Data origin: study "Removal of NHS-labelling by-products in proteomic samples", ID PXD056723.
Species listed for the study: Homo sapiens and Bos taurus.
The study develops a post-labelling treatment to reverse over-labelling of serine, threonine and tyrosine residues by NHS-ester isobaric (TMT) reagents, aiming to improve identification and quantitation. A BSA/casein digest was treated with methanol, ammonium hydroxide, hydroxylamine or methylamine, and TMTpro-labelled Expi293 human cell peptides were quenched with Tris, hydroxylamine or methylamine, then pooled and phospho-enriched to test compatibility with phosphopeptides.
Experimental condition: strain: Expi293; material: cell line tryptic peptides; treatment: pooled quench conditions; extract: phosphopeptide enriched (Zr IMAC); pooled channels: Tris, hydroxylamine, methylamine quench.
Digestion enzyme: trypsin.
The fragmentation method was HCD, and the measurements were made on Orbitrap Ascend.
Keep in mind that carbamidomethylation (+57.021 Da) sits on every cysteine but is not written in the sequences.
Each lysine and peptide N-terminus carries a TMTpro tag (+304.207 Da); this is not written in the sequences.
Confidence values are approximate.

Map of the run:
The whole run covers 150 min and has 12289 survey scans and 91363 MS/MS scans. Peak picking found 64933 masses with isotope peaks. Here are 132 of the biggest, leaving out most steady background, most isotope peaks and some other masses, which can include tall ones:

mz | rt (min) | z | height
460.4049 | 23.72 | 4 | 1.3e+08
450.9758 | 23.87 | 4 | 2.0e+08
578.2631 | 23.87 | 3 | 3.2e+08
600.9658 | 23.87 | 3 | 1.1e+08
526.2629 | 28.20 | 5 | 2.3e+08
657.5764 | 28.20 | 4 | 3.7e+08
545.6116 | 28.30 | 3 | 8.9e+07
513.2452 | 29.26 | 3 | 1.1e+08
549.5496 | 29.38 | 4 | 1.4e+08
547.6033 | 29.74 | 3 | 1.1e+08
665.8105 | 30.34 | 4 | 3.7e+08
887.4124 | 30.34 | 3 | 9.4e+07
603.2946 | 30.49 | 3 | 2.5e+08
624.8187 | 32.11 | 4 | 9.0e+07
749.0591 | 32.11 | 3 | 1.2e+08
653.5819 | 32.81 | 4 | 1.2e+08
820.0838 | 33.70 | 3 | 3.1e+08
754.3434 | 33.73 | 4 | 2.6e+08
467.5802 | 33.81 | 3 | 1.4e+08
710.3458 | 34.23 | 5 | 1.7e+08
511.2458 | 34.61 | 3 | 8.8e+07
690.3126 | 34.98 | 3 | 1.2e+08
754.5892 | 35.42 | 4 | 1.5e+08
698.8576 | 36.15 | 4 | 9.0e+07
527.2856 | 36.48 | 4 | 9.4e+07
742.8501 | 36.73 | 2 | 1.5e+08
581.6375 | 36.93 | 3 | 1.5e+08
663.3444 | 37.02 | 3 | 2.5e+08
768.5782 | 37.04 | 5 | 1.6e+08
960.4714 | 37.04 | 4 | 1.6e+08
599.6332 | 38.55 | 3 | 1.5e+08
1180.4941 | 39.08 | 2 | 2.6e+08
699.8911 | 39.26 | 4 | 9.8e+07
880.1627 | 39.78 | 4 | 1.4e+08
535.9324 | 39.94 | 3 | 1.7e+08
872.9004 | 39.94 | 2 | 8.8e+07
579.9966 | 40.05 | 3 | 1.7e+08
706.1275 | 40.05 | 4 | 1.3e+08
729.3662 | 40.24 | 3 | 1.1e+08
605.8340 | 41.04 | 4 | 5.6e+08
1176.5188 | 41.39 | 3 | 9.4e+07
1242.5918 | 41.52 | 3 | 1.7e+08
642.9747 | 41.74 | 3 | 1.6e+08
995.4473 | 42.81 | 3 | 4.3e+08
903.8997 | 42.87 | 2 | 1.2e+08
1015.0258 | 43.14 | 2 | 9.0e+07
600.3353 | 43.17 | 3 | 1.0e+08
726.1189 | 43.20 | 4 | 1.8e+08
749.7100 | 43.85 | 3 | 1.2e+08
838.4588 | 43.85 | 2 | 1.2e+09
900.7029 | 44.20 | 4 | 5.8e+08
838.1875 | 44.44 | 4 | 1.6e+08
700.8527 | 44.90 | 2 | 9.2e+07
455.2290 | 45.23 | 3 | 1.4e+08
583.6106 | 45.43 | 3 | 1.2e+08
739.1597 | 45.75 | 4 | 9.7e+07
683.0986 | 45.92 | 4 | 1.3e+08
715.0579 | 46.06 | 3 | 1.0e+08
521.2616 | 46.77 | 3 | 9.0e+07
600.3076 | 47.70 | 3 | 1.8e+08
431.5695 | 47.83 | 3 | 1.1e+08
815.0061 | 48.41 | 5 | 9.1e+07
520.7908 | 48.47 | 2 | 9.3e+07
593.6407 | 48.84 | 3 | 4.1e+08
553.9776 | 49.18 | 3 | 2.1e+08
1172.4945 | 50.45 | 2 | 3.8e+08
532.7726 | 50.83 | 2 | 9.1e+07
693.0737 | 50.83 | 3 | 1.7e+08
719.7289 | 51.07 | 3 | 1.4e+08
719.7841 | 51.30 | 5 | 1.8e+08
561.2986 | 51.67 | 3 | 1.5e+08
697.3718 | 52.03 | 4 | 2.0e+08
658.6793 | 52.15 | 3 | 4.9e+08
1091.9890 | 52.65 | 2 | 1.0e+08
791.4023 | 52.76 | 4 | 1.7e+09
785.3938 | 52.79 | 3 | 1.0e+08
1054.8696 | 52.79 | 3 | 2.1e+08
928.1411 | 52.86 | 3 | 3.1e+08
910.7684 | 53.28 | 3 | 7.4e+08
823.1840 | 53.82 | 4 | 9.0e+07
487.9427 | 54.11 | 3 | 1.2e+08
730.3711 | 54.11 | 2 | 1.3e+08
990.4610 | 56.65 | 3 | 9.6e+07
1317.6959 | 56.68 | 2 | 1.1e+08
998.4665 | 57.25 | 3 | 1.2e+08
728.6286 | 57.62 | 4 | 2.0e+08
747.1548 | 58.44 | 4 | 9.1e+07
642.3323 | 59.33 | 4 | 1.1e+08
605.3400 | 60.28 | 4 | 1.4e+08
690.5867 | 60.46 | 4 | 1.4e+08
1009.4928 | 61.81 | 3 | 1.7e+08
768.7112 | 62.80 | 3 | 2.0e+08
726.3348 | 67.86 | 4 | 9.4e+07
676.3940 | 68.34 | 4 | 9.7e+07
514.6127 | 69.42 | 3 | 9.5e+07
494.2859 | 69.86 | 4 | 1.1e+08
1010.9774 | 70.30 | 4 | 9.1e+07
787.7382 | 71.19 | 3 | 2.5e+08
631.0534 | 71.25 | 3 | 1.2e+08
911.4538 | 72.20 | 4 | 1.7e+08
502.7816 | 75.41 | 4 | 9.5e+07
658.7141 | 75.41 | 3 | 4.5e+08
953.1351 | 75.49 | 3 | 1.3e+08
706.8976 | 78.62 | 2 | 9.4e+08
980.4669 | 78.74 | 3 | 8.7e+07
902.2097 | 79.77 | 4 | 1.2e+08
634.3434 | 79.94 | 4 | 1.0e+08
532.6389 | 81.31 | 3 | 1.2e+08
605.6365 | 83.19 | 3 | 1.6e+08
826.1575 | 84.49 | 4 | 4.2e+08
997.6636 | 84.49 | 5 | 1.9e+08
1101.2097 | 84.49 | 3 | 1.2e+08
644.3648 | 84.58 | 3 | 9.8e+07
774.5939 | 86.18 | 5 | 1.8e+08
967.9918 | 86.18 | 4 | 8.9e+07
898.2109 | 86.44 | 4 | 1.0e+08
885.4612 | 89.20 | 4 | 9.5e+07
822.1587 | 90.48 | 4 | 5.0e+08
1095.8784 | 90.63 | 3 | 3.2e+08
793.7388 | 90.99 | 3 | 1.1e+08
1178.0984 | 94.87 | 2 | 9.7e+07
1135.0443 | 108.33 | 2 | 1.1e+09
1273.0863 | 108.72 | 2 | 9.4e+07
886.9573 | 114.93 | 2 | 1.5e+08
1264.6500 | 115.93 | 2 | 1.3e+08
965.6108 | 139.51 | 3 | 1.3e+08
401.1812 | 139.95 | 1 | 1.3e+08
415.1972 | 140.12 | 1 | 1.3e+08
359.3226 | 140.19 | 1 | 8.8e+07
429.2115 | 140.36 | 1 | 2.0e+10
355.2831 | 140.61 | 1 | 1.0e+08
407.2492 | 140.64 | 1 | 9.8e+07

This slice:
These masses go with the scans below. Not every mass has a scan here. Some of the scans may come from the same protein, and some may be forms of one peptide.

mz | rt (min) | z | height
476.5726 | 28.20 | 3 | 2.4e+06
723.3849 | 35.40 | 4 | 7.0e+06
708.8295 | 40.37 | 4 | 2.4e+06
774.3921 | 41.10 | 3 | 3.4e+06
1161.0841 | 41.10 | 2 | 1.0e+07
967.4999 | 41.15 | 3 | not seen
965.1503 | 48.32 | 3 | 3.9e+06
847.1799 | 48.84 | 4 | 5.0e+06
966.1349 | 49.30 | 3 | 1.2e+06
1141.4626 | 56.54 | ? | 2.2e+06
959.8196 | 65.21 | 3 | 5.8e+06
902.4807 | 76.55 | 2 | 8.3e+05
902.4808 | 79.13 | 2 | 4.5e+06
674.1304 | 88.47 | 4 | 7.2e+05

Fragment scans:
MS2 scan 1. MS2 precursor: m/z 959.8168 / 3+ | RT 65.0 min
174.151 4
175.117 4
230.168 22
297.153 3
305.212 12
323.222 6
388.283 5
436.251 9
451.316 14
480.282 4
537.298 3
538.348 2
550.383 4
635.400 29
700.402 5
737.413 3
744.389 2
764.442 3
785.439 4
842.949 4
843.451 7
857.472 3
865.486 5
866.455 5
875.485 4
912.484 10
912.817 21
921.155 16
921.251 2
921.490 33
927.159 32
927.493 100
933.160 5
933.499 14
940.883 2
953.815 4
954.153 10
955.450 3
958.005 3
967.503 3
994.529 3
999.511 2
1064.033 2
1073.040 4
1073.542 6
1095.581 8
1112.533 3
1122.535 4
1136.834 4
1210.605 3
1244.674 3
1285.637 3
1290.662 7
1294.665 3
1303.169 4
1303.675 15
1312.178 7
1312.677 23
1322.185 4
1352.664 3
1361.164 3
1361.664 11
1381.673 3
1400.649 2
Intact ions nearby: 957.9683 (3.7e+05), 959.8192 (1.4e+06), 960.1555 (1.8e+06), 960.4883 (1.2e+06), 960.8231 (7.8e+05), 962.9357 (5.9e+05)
Identified fragments:
451.316	y1 +K
538.348	y2 +S
635.400	y3 +P
764.442	y4 +E
865.486	y5 +T
994.529	y6 +E
1095.581	y7 +T
1210.605	y8 +D
436.251	b1 +M
537.298	b2 +T
737.413	b4 +SL
866.455	b5 +E
967.503	b6 +T
700.402	b7^2 +K
785.439	b9-98^2
842.949	b10-98^2
1073.040	b14-98^2
927.159	precursor-98^3
953.815	precursor-18^3
305.212	cleaved tag
843.451	b10-98^2 13C
927.493	precursor-98^3 13C
954.153	precursor-18^3 13C
1073.542	b14-98^2 13C
Peptide matches: {"MTSLETKTS[+79.9663]DTETEPSK": "75%", "MTSLETKT[+79.9663]SDTETEPSK": "20%"}
Positional isomers that this scan does not fully resolve.
Protein: Proliferation marker protein Ki-67 (MKI67, P46013)

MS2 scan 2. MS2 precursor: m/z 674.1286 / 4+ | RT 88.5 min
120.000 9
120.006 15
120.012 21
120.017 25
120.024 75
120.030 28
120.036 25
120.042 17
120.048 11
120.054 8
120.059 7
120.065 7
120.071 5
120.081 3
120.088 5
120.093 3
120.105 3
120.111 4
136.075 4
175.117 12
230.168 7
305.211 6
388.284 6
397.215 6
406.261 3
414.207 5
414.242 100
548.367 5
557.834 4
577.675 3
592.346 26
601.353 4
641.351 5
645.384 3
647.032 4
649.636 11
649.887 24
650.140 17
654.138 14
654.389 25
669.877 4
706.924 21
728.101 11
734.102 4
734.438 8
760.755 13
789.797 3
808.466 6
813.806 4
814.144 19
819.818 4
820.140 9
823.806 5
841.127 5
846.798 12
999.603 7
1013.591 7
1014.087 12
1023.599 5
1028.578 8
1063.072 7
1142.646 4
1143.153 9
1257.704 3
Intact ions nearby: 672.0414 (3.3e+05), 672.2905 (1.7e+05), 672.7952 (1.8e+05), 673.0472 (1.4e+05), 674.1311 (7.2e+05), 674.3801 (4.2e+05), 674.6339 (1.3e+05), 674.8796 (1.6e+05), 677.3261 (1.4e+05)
Identified fragments:
175.117	y1 +R
414.242	y4 +PAA
706.924	y10^2
406.261	b1 +T
557.834	b4^2 +FKE
647.032	b8^3
760.755	b11^3 +ILD
397.215	y4-17
649.887	y9-17^2
592.346	b5-98^2
649.636	precursor-98^4
669.877	precursor-17^4
999.603	internal PKQILD
120.081	imm. F
305.211	cleaved tag
Peptide matches: {"TFKES[+79.9663]PKQILDPAAR": "90%"}
Protein: Proliferation marker protein Ki-67 (MKI67, P46013)

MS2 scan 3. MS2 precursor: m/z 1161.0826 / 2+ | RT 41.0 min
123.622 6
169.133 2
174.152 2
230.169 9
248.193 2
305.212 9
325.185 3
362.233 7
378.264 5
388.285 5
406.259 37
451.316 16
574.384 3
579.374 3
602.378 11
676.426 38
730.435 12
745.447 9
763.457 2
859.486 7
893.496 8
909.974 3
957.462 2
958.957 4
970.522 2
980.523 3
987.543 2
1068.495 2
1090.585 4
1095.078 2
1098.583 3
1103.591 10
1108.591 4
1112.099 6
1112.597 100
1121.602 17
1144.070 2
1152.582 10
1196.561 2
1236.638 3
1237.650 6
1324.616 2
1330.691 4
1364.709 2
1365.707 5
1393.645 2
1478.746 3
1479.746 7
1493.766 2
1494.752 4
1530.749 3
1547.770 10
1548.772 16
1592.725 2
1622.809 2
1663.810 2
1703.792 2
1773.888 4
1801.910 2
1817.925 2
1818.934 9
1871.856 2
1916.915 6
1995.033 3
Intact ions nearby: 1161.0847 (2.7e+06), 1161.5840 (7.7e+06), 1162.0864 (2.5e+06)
Identified fragments:
451.316	y1 +K
579.374	y2 +Q
676.426	y3 +P
957.462	y5 +NS[+79.9663]
406.259	b1 +T
602.378	b3 +PV
730.435	b4 +Q
893.496	b5 +Y
980.523	b6 +S
1108.591	b7 +Q
1236.638	b8 +Q
1364.709	b9 +Q
1478.746	b10 +N
745.447	y4-98
859.486	y5-98
987.543	y6-98
1068.495	y6-17
1196.561	y7-17
1324.616	y8-17
1330.691	y9-98
1493.766	y10-98
1817.925	y13-98
1090.585	b7-18
1547.770	b11-98
378.264	a1
574.384	a3
1112.099	precursor-98^2
325.185	internal PVQ
305.212	cleaved tag
1548.772	b11-98 13C
Peptide matches: {"TPVQYSQQQNS[+79.9663]PQK": "99%"}
Protein: Proliferation marker protein Ki-67 (MKI67, P46013)

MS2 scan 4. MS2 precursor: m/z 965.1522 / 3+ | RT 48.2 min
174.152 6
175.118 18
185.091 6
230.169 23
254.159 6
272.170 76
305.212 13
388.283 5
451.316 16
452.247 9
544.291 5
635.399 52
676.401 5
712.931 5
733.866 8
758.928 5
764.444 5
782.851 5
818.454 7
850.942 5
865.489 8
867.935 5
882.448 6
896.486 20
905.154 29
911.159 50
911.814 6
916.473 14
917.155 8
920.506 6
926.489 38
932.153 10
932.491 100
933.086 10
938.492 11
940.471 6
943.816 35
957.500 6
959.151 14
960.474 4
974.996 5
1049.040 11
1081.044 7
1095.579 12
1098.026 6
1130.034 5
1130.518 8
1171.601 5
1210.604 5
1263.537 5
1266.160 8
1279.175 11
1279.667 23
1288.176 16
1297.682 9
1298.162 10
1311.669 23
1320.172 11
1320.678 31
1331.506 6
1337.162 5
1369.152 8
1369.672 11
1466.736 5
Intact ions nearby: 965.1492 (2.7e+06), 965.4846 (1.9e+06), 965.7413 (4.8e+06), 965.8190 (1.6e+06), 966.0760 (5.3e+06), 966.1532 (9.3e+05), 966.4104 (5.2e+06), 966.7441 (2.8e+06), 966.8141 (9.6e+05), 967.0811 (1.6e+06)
Identified fragments:
451.316	y1 +K
635.399	y3 +PS
764.444	y4 +E
865.489	y5 +T
1095.579	y7 +TE
1210.604	y8 +D
452.247	b1 +M[+15.9949]
882.448	b5
758.928	b8^2 +TKT
1130.034	b14^2
957.500	y12-98^2
818.454	b5-64
850.942	b10-98^2
1081.044	b14-98^2
932.491	precursor-98^3
943.816	precursor-64^3
959.151	precursor-18^3
305.212	cleaved tag
Peptide matches: {"M[+15.9949]TSLETKTS[+79.9663]DTETEPSK": "85%", "M[+15.9949]TSLET[+79.9663]KTSDTETEPSK": "5%", "M[+15.9949]TSLETKT[+79.9663]SDTETEPSK": "5%"}
Positional isomers that this scan does not fully resolve.
Protein: Proliferation marker protein Ki-67 (MKI67, P46013)

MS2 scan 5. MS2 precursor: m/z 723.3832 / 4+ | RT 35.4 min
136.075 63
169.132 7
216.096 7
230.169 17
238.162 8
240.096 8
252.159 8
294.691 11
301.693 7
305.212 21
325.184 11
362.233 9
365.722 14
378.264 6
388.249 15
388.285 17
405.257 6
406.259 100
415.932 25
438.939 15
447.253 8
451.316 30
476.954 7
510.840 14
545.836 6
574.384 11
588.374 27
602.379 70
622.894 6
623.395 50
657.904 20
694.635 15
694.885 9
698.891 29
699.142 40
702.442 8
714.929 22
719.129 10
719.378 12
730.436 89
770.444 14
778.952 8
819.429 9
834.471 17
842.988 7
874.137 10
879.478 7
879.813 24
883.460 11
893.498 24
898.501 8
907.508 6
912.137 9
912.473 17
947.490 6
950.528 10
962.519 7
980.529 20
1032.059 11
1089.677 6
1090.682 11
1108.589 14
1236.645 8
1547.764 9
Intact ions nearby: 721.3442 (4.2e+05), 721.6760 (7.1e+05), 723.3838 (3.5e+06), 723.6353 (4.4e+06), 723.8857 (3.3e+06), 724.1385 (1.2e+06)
Relative to scan 3, this peptide measures about 569.35 Da heavier. Recurring here: that scan's b1, b3, b4, b5, b6, b7, b8 and y1.
Identified fragments:
451.316	y1 +K
588.374	y2 +H
294.691	y2^2
510.840	y3^2 +K
623.395	y5^2 +PQ
415.932	y5^3
406.259	b1 +T
602.379	b3 +PV
730.436	b4 +Q
893.498	b5 +Y
980.529	b6 +S
1108.589	b7 +Q
1236.645	b8 +Q
657.904	y6-98^2
714.929	y7-98^2
778.952	y8-98^2
819.429	y8-17^2
842.988	y9-98^2
883.460	y9-17^2
947.490	y10-17^2
950.528	y11-98^2
1032.059	y12-98^2
962.519	b6-18
1547.764	b11-98
378.264	a1
574.384	a3
702.442	a4
698.891	precursor-98^4
719.129	precursor-17^4
216.096	internal SQ
325.184	internal PVQ
136.075	imm. Y
305.212	cleaved tag
699.142	precursor-98^4 13C
719.378	precursor-17^4 13C
Peptide matches: {"TPVQYSQQQNS[+79.9663]PQKHK": "99%"}
Protein: Proliferation marker protein Ki-67 (MKI67, P46013)

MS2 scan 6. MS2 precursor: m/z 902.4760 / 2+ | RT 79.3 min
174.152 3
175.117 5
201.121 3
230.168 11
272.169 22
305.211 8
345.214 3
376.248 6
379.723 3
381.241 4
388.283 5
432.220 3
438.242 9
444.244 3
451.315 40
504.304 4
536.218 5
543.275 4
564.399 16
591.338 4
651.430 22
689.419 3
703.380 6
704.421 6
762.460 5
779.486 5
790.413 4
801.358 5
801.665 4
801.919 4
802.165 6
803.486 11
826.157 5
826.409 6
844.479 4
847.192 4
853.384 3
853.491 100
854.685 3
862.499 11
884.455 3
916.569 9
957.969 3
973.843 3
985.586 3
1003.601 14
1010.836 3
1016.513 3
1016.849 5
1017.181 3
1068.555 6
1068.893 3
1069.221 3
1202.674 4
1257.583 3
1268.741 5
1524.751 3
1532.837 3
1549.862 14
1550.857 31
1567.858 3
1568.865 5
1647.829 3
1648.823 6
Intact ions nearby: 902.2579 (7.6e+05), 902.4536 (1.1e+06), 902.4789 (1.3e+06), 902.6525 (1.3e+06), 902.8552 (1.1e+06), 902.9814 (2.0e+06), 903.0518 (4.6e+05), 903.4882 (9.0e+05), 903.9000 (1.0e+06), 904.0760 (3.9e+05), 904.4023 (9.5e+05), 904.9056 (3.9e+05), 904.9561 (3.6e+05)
Identified fragments:
175.117	y1 +R
272.169	y2 +P
536.218	y4 +PS[+79.9663]
801.358	y7 +PPA
376.248	b1 +A
504.304	b2 +Q
591.338	b3 +S
704.421	b4 +L
803.486	b5 +V
916.569	b6 +I
1003.601	b7 +S
1268.741	b10 +PPA
438.242	y4-98
703.380	y7-98
790.413	y8-98
1202.674	y12-98
985.586	b7-18
853.491	precursor-98^2
201.121	internal SL
305.211	cleaved tag
Peptide matches: {"AQSLVISPPAPS[+79.9663]PR": "99%"}
Protein: Proliferation marker protein Ki-67 (MKI67, P46013)

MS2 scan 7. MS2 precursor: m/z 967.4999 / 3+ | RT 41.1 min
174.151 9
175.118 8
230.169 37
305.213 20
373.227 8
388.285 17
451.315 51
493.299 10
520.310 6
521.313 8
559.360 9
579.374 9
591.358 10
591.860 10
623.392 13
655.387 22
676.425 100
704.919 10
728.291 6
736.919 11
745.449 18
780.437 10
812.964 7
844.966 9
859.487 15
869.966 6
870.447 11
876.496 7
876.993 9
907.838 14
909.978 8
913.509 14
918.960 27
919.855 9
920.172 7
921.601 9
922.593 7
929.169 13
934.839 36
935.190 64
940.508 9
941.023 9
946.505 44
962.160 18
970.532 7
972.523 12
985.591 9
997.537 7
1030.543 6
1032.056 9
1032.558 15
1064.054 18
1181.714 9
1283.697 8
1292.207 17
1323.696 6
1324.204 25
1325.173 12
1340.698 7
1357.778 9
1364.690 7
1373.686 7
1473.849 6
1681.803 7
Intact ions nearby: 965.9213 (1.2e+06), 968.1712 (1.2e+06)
Against scan 3, this peptide measures about 579.33 Da heavier. The peaks in common include scan 3's y1, y2 and y3. Shifted by that mass: scan 3's b1 to 985.591 (b3 here), b3 to 1181.714 (b5 here).
Identified fragments:
451.315	y1 +K
579.374	y2 +Q
676.425	y3 +P
985.591	b3 +M[+15.9949]KT
493.299	b3^2
1181.714	b5 +PV
591.358	b5^2
655.387	b6^2 +Q
736.919	b7^2 +Y
780.437	b8^2 +S
972.523	b11^2 +QQQ
745.449	y4-98
373.227	y4-98^2
859.487	y5-98
1064.054	b13-98^2
934.839	precursor-98^3
305.213	cleaved tag
591.860	b5^2 13C
Peptide matches: {"M[+15.9949]KTPVQYSQQQNS[+79.9663]PQK": "99%"}
Protein: Proliferation marker protein Ki-67 (MKI67, P46013)

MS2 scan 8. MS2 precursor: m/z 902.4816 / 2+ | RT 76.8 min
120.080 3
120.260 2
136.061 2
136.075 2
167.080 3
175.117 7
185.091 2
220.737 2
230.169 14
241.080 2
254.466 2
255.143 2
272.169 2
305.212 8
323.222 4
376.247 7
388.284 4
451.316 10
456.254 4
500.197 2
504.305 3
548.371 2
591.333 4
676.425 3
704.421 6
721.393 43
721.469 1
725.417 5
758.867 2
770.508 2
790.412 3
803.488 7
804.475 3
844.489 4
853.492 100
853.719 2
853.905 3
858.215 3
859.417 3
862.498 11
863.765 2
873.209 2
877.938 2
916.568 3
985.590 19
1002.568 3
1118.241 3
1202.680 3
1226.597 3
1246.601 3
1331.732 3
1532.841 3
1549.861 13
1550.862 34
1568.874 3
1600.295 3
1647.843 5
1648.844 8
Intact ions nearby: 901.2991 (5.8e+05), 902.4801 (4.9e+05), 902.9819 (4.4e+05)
The same precursor as scan 6, but 2 min earlier. A modification may sit on another residue here, which would move the fragments between the two sites. Recurring here: scan 6's b1, b2, b3, b4, b5, b6, y1 and y2.
Identified fragments:
175.117	y1 +R
272.169	y2 +P
456.254	y4 +PS
721.393	y7 +PPA
376.247	b1 +A
504.305	b2 +Q
591.333	b3 +S
704.421	b4 +L
803.488	b5 +V
916.568	b6 +I
255.143	y2-17
790.412	y8-98
1002.568	y10-98
1202.680	y12-98
985.590	b7-98
676.425	a4
853.492	precursor-98^2
167.080	internal PS-18
185.091	internal PS
305.212	cleaved tag
Peptide matches: {"AQSLVIS[+79.9663]PPAPSPR": "99%"}
Protein: Proliferation marker protein Ki-67 (MKI67, P46013)

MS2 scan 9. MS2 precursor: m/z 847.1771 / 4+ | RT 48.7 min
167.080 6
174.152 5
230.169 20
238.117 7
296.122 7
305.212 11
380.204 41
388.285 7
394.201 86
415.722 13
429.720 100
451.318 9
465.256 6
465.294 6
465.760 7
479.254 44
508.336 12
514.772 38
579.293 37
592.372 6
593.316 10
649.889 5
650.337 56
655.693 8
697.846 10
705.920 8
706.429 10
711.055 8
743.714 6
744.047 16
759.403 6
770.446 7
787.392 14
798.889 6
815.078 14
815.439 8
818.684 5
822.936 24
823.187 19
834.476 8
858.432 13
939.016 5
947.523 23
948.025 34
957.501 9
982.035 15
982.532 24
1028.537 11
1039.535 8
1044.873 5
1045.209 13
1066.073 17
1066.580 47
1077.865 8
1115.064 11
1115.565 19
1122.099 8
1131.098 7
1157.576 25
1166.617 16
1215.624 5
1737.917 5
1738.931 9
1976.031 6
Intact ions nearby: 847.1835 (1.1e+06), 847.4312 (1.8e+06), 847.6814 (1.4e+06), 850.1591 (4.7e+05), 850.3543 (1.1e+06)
Identified fragments:
451.318	y1 +K
508.336	y2 +G
705.920	y7^2
770.446	y8^2 +E
834.476	y9^2 +Q
947.523	y11^2 +PE
1115.064	y14^2 +PAS[+79.9663]
743.714	y14^3
593.316	b4
650.337	b5 +G
787.392	b6 +H
394.201	b6^2
858.432	b7 +A
429.720	b7^2
957.501	b8 +V
479.254	b8^2
1028.537	b9 +A
514.772	b9^2
1157.576	b10 +E
579.293	b10^2
939.016	y11-17^2
982.035	y12-98^2
1066.073	y14-98^2
697.846	b13-98^2
759.403	a6
305.212	cleaved tag
744.047	y14^3 13C
948.025	y11^2 13C
982.532	y12-98^2 13C
1115.565	y14^2 13C
Peptide matches: {"SGGSGHAVAEPAS[+79.9663]PEQELDQNKGK": "99%"}
Protein: Proliferation marker protein Ki-67 (MKI67, P46013)

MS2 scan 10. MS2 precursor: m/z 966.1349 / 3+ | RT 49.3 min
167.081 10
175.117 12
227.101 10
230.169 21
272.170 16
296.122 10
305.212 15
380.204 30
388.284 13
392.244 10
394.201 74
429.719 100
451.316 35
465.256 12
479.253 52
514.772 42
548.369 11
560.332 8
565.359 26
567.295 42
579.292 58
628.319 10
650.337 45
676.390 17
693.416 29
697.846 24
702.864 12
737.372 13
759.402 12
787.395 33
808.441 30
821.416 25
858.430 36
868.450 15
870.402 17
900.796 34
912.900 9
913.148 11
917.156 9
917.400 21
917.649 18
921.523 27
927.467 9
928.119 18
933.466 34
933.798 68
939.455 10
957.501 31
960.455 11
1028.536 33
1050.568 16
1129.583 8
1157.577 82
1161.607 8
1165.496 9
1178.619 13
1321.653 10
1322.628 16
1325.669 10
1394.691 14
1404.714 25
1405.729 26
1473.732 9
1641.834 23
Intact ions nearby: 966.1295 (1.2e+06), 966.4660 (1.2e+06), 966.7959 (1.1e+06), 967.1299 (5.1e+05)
Compared with scan 9, the neutral mass is about 489.30 Da lighter. Recurring here: that scan's b7^2, b8, b8^2, b9, b9^2, b10, b10^2 and y1. Shifted by that mass, divided by the ion's charge: that scan's y11^2 to 702.864 (y9^2 here), y14^2 to 870.402 (y12^2 here).
Identified fragments:
451.316	y1 +K
565.359	y2 +N
693.416	y3 +Q
808.441	y4 +D
921.523	y5 +L
1050.568	y6 +E
1178.619	y7 +Q
1404.714	y9 +PE
702.864	y9^2
870.402	y12^2 +PAS[+79.9663]
392.244	b1 +S
650.337	b5
787.395	b6 +H
394.201	b6^2
858.430	b7 +A
429.719	b7^2
957.501	b8 +V
479.253	b8^2
1028.536	b9 +A
514.772	b9^2
1157.577	b10 +E
579.292	b10^2
1325.669	b12 +PA
676.390	y3-17
1161.607	y7-17
1473.732	y10-98
737.372	y10-98^2
1641.834	y12-98
821.416	y12-98^2
1394.691	b13-98
697.846	b13-98^2
759.402	a6
1129.583	a10
933.466	precursor-98^3
960.455	precursor-17^3
227.101	internal EP
305.212	cleaved tag
933.798	precursor-98^3 13C
1405.729	y9 13C
Peptide matches: {"SGGSGHAVAEPAS[+79.9663]PEQELDQNK": "99%"}
Protein: Proliferation marker protein Ki-67 (MKI67, P46013)

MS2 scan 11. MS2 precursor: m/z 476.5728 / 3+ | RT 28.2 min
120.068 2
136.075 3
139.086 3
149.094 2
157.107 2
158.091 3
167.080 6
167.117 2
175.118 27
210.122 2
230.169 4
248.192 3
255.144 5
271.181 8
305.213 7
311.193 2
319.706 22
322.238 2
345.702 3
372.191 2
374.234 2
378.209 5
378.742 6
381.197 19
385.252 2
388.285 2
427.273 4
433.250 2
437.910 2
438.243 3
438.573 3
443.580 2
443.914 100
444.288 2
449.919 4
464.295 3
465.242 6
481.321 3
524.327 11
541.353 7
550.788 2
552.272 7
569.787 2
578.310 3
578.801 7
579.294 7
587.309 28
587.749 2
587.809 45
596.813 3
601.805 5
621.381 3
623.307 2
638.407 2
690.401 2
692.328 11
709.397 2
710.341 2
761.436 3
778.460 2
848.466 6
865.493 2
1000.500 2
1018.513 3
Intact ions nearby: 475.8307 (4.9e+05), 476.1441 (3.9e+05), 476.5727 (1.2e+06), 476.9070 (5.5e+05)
Identified fragments:
175.118	y1 +R
541.353	y4 +PLR
271.181	y4^2
638.407	y5 +P
319.706	y5^2
465.242	b1 +C
552.272	b2 +S
623.307	b3 +A
157.107	y1-18
158.091	y1-17
427.273	y3-17
524.327	y4-17
621.381	y5-17
311.193	y5-17^2
778.460	y7-98
865.493	y8-98
433.250	y8-98^2
692.328	b4-98
578.310	b8-98^2
443.914	precursor-98^3
464.295	internal PPLR
305.213	cleaved tag
Peptide matches: {"CSAS[+79.9663]PPLRR": "99%"}
Protein: Proliferation marker protein Ki-67 (MKI67, P46013)

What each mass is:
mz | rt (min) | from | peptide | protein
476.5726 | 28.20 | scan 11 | CSAS[+79.9663]PPLRR | MKI67
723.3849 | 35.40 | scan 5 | TPVQYSQQQNS[+79.9663]PQKHK | MKI67
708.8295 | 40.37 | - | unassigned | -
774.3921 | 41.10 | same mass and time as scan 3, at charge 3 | TPVQYSQQQNS[+79.9663]PQK | MKI67
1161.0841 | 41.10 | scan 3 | TPVQYSQQQNS[+79.9663]PQK | MKI67
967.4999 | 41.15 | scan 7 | M[+15.9949]KTPVQYSQQQNS[+79.9663]PQK | MKI67
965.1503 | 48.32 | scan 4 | M[+15.9949]TSLETKTS[+79.9663]DTETEPSK (site uncertain) | MKI67
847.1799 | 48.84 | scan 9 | SGGSGHAVAEPAS[+79.9663]PEQELDQNKGK | MKI67
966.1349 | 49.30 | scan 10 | SGGSGHAVAEPAS[+79.9663]PEQELDQNK | MKI67
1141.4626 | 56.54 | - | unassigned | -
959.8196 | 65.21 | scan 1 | MTSLETKTS[+79.9663]DTETEPSK (site uncertain) | MKI67
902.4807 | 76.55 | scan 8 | AQSLVIS[+79.9663]PPAPSPR | MKI67
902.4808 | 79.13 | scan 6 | AQSLVISPPAPS[+79.9663]PR | MKI67
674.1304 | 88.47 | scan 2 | TFKES[+79.9663]PKQILDPAAR | MKI67

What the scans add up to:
- Scans 1, 2, 3, 4, 5, 6, 7, 8, 9, 10 and 11: 9 peptides of Proliferation marker protein Ki-67 (MKI67, P46013). These scans cover residues 296-319, 345-362, 573-586, 824-832, 851-867 and 1067-1081 of its 3256 residues.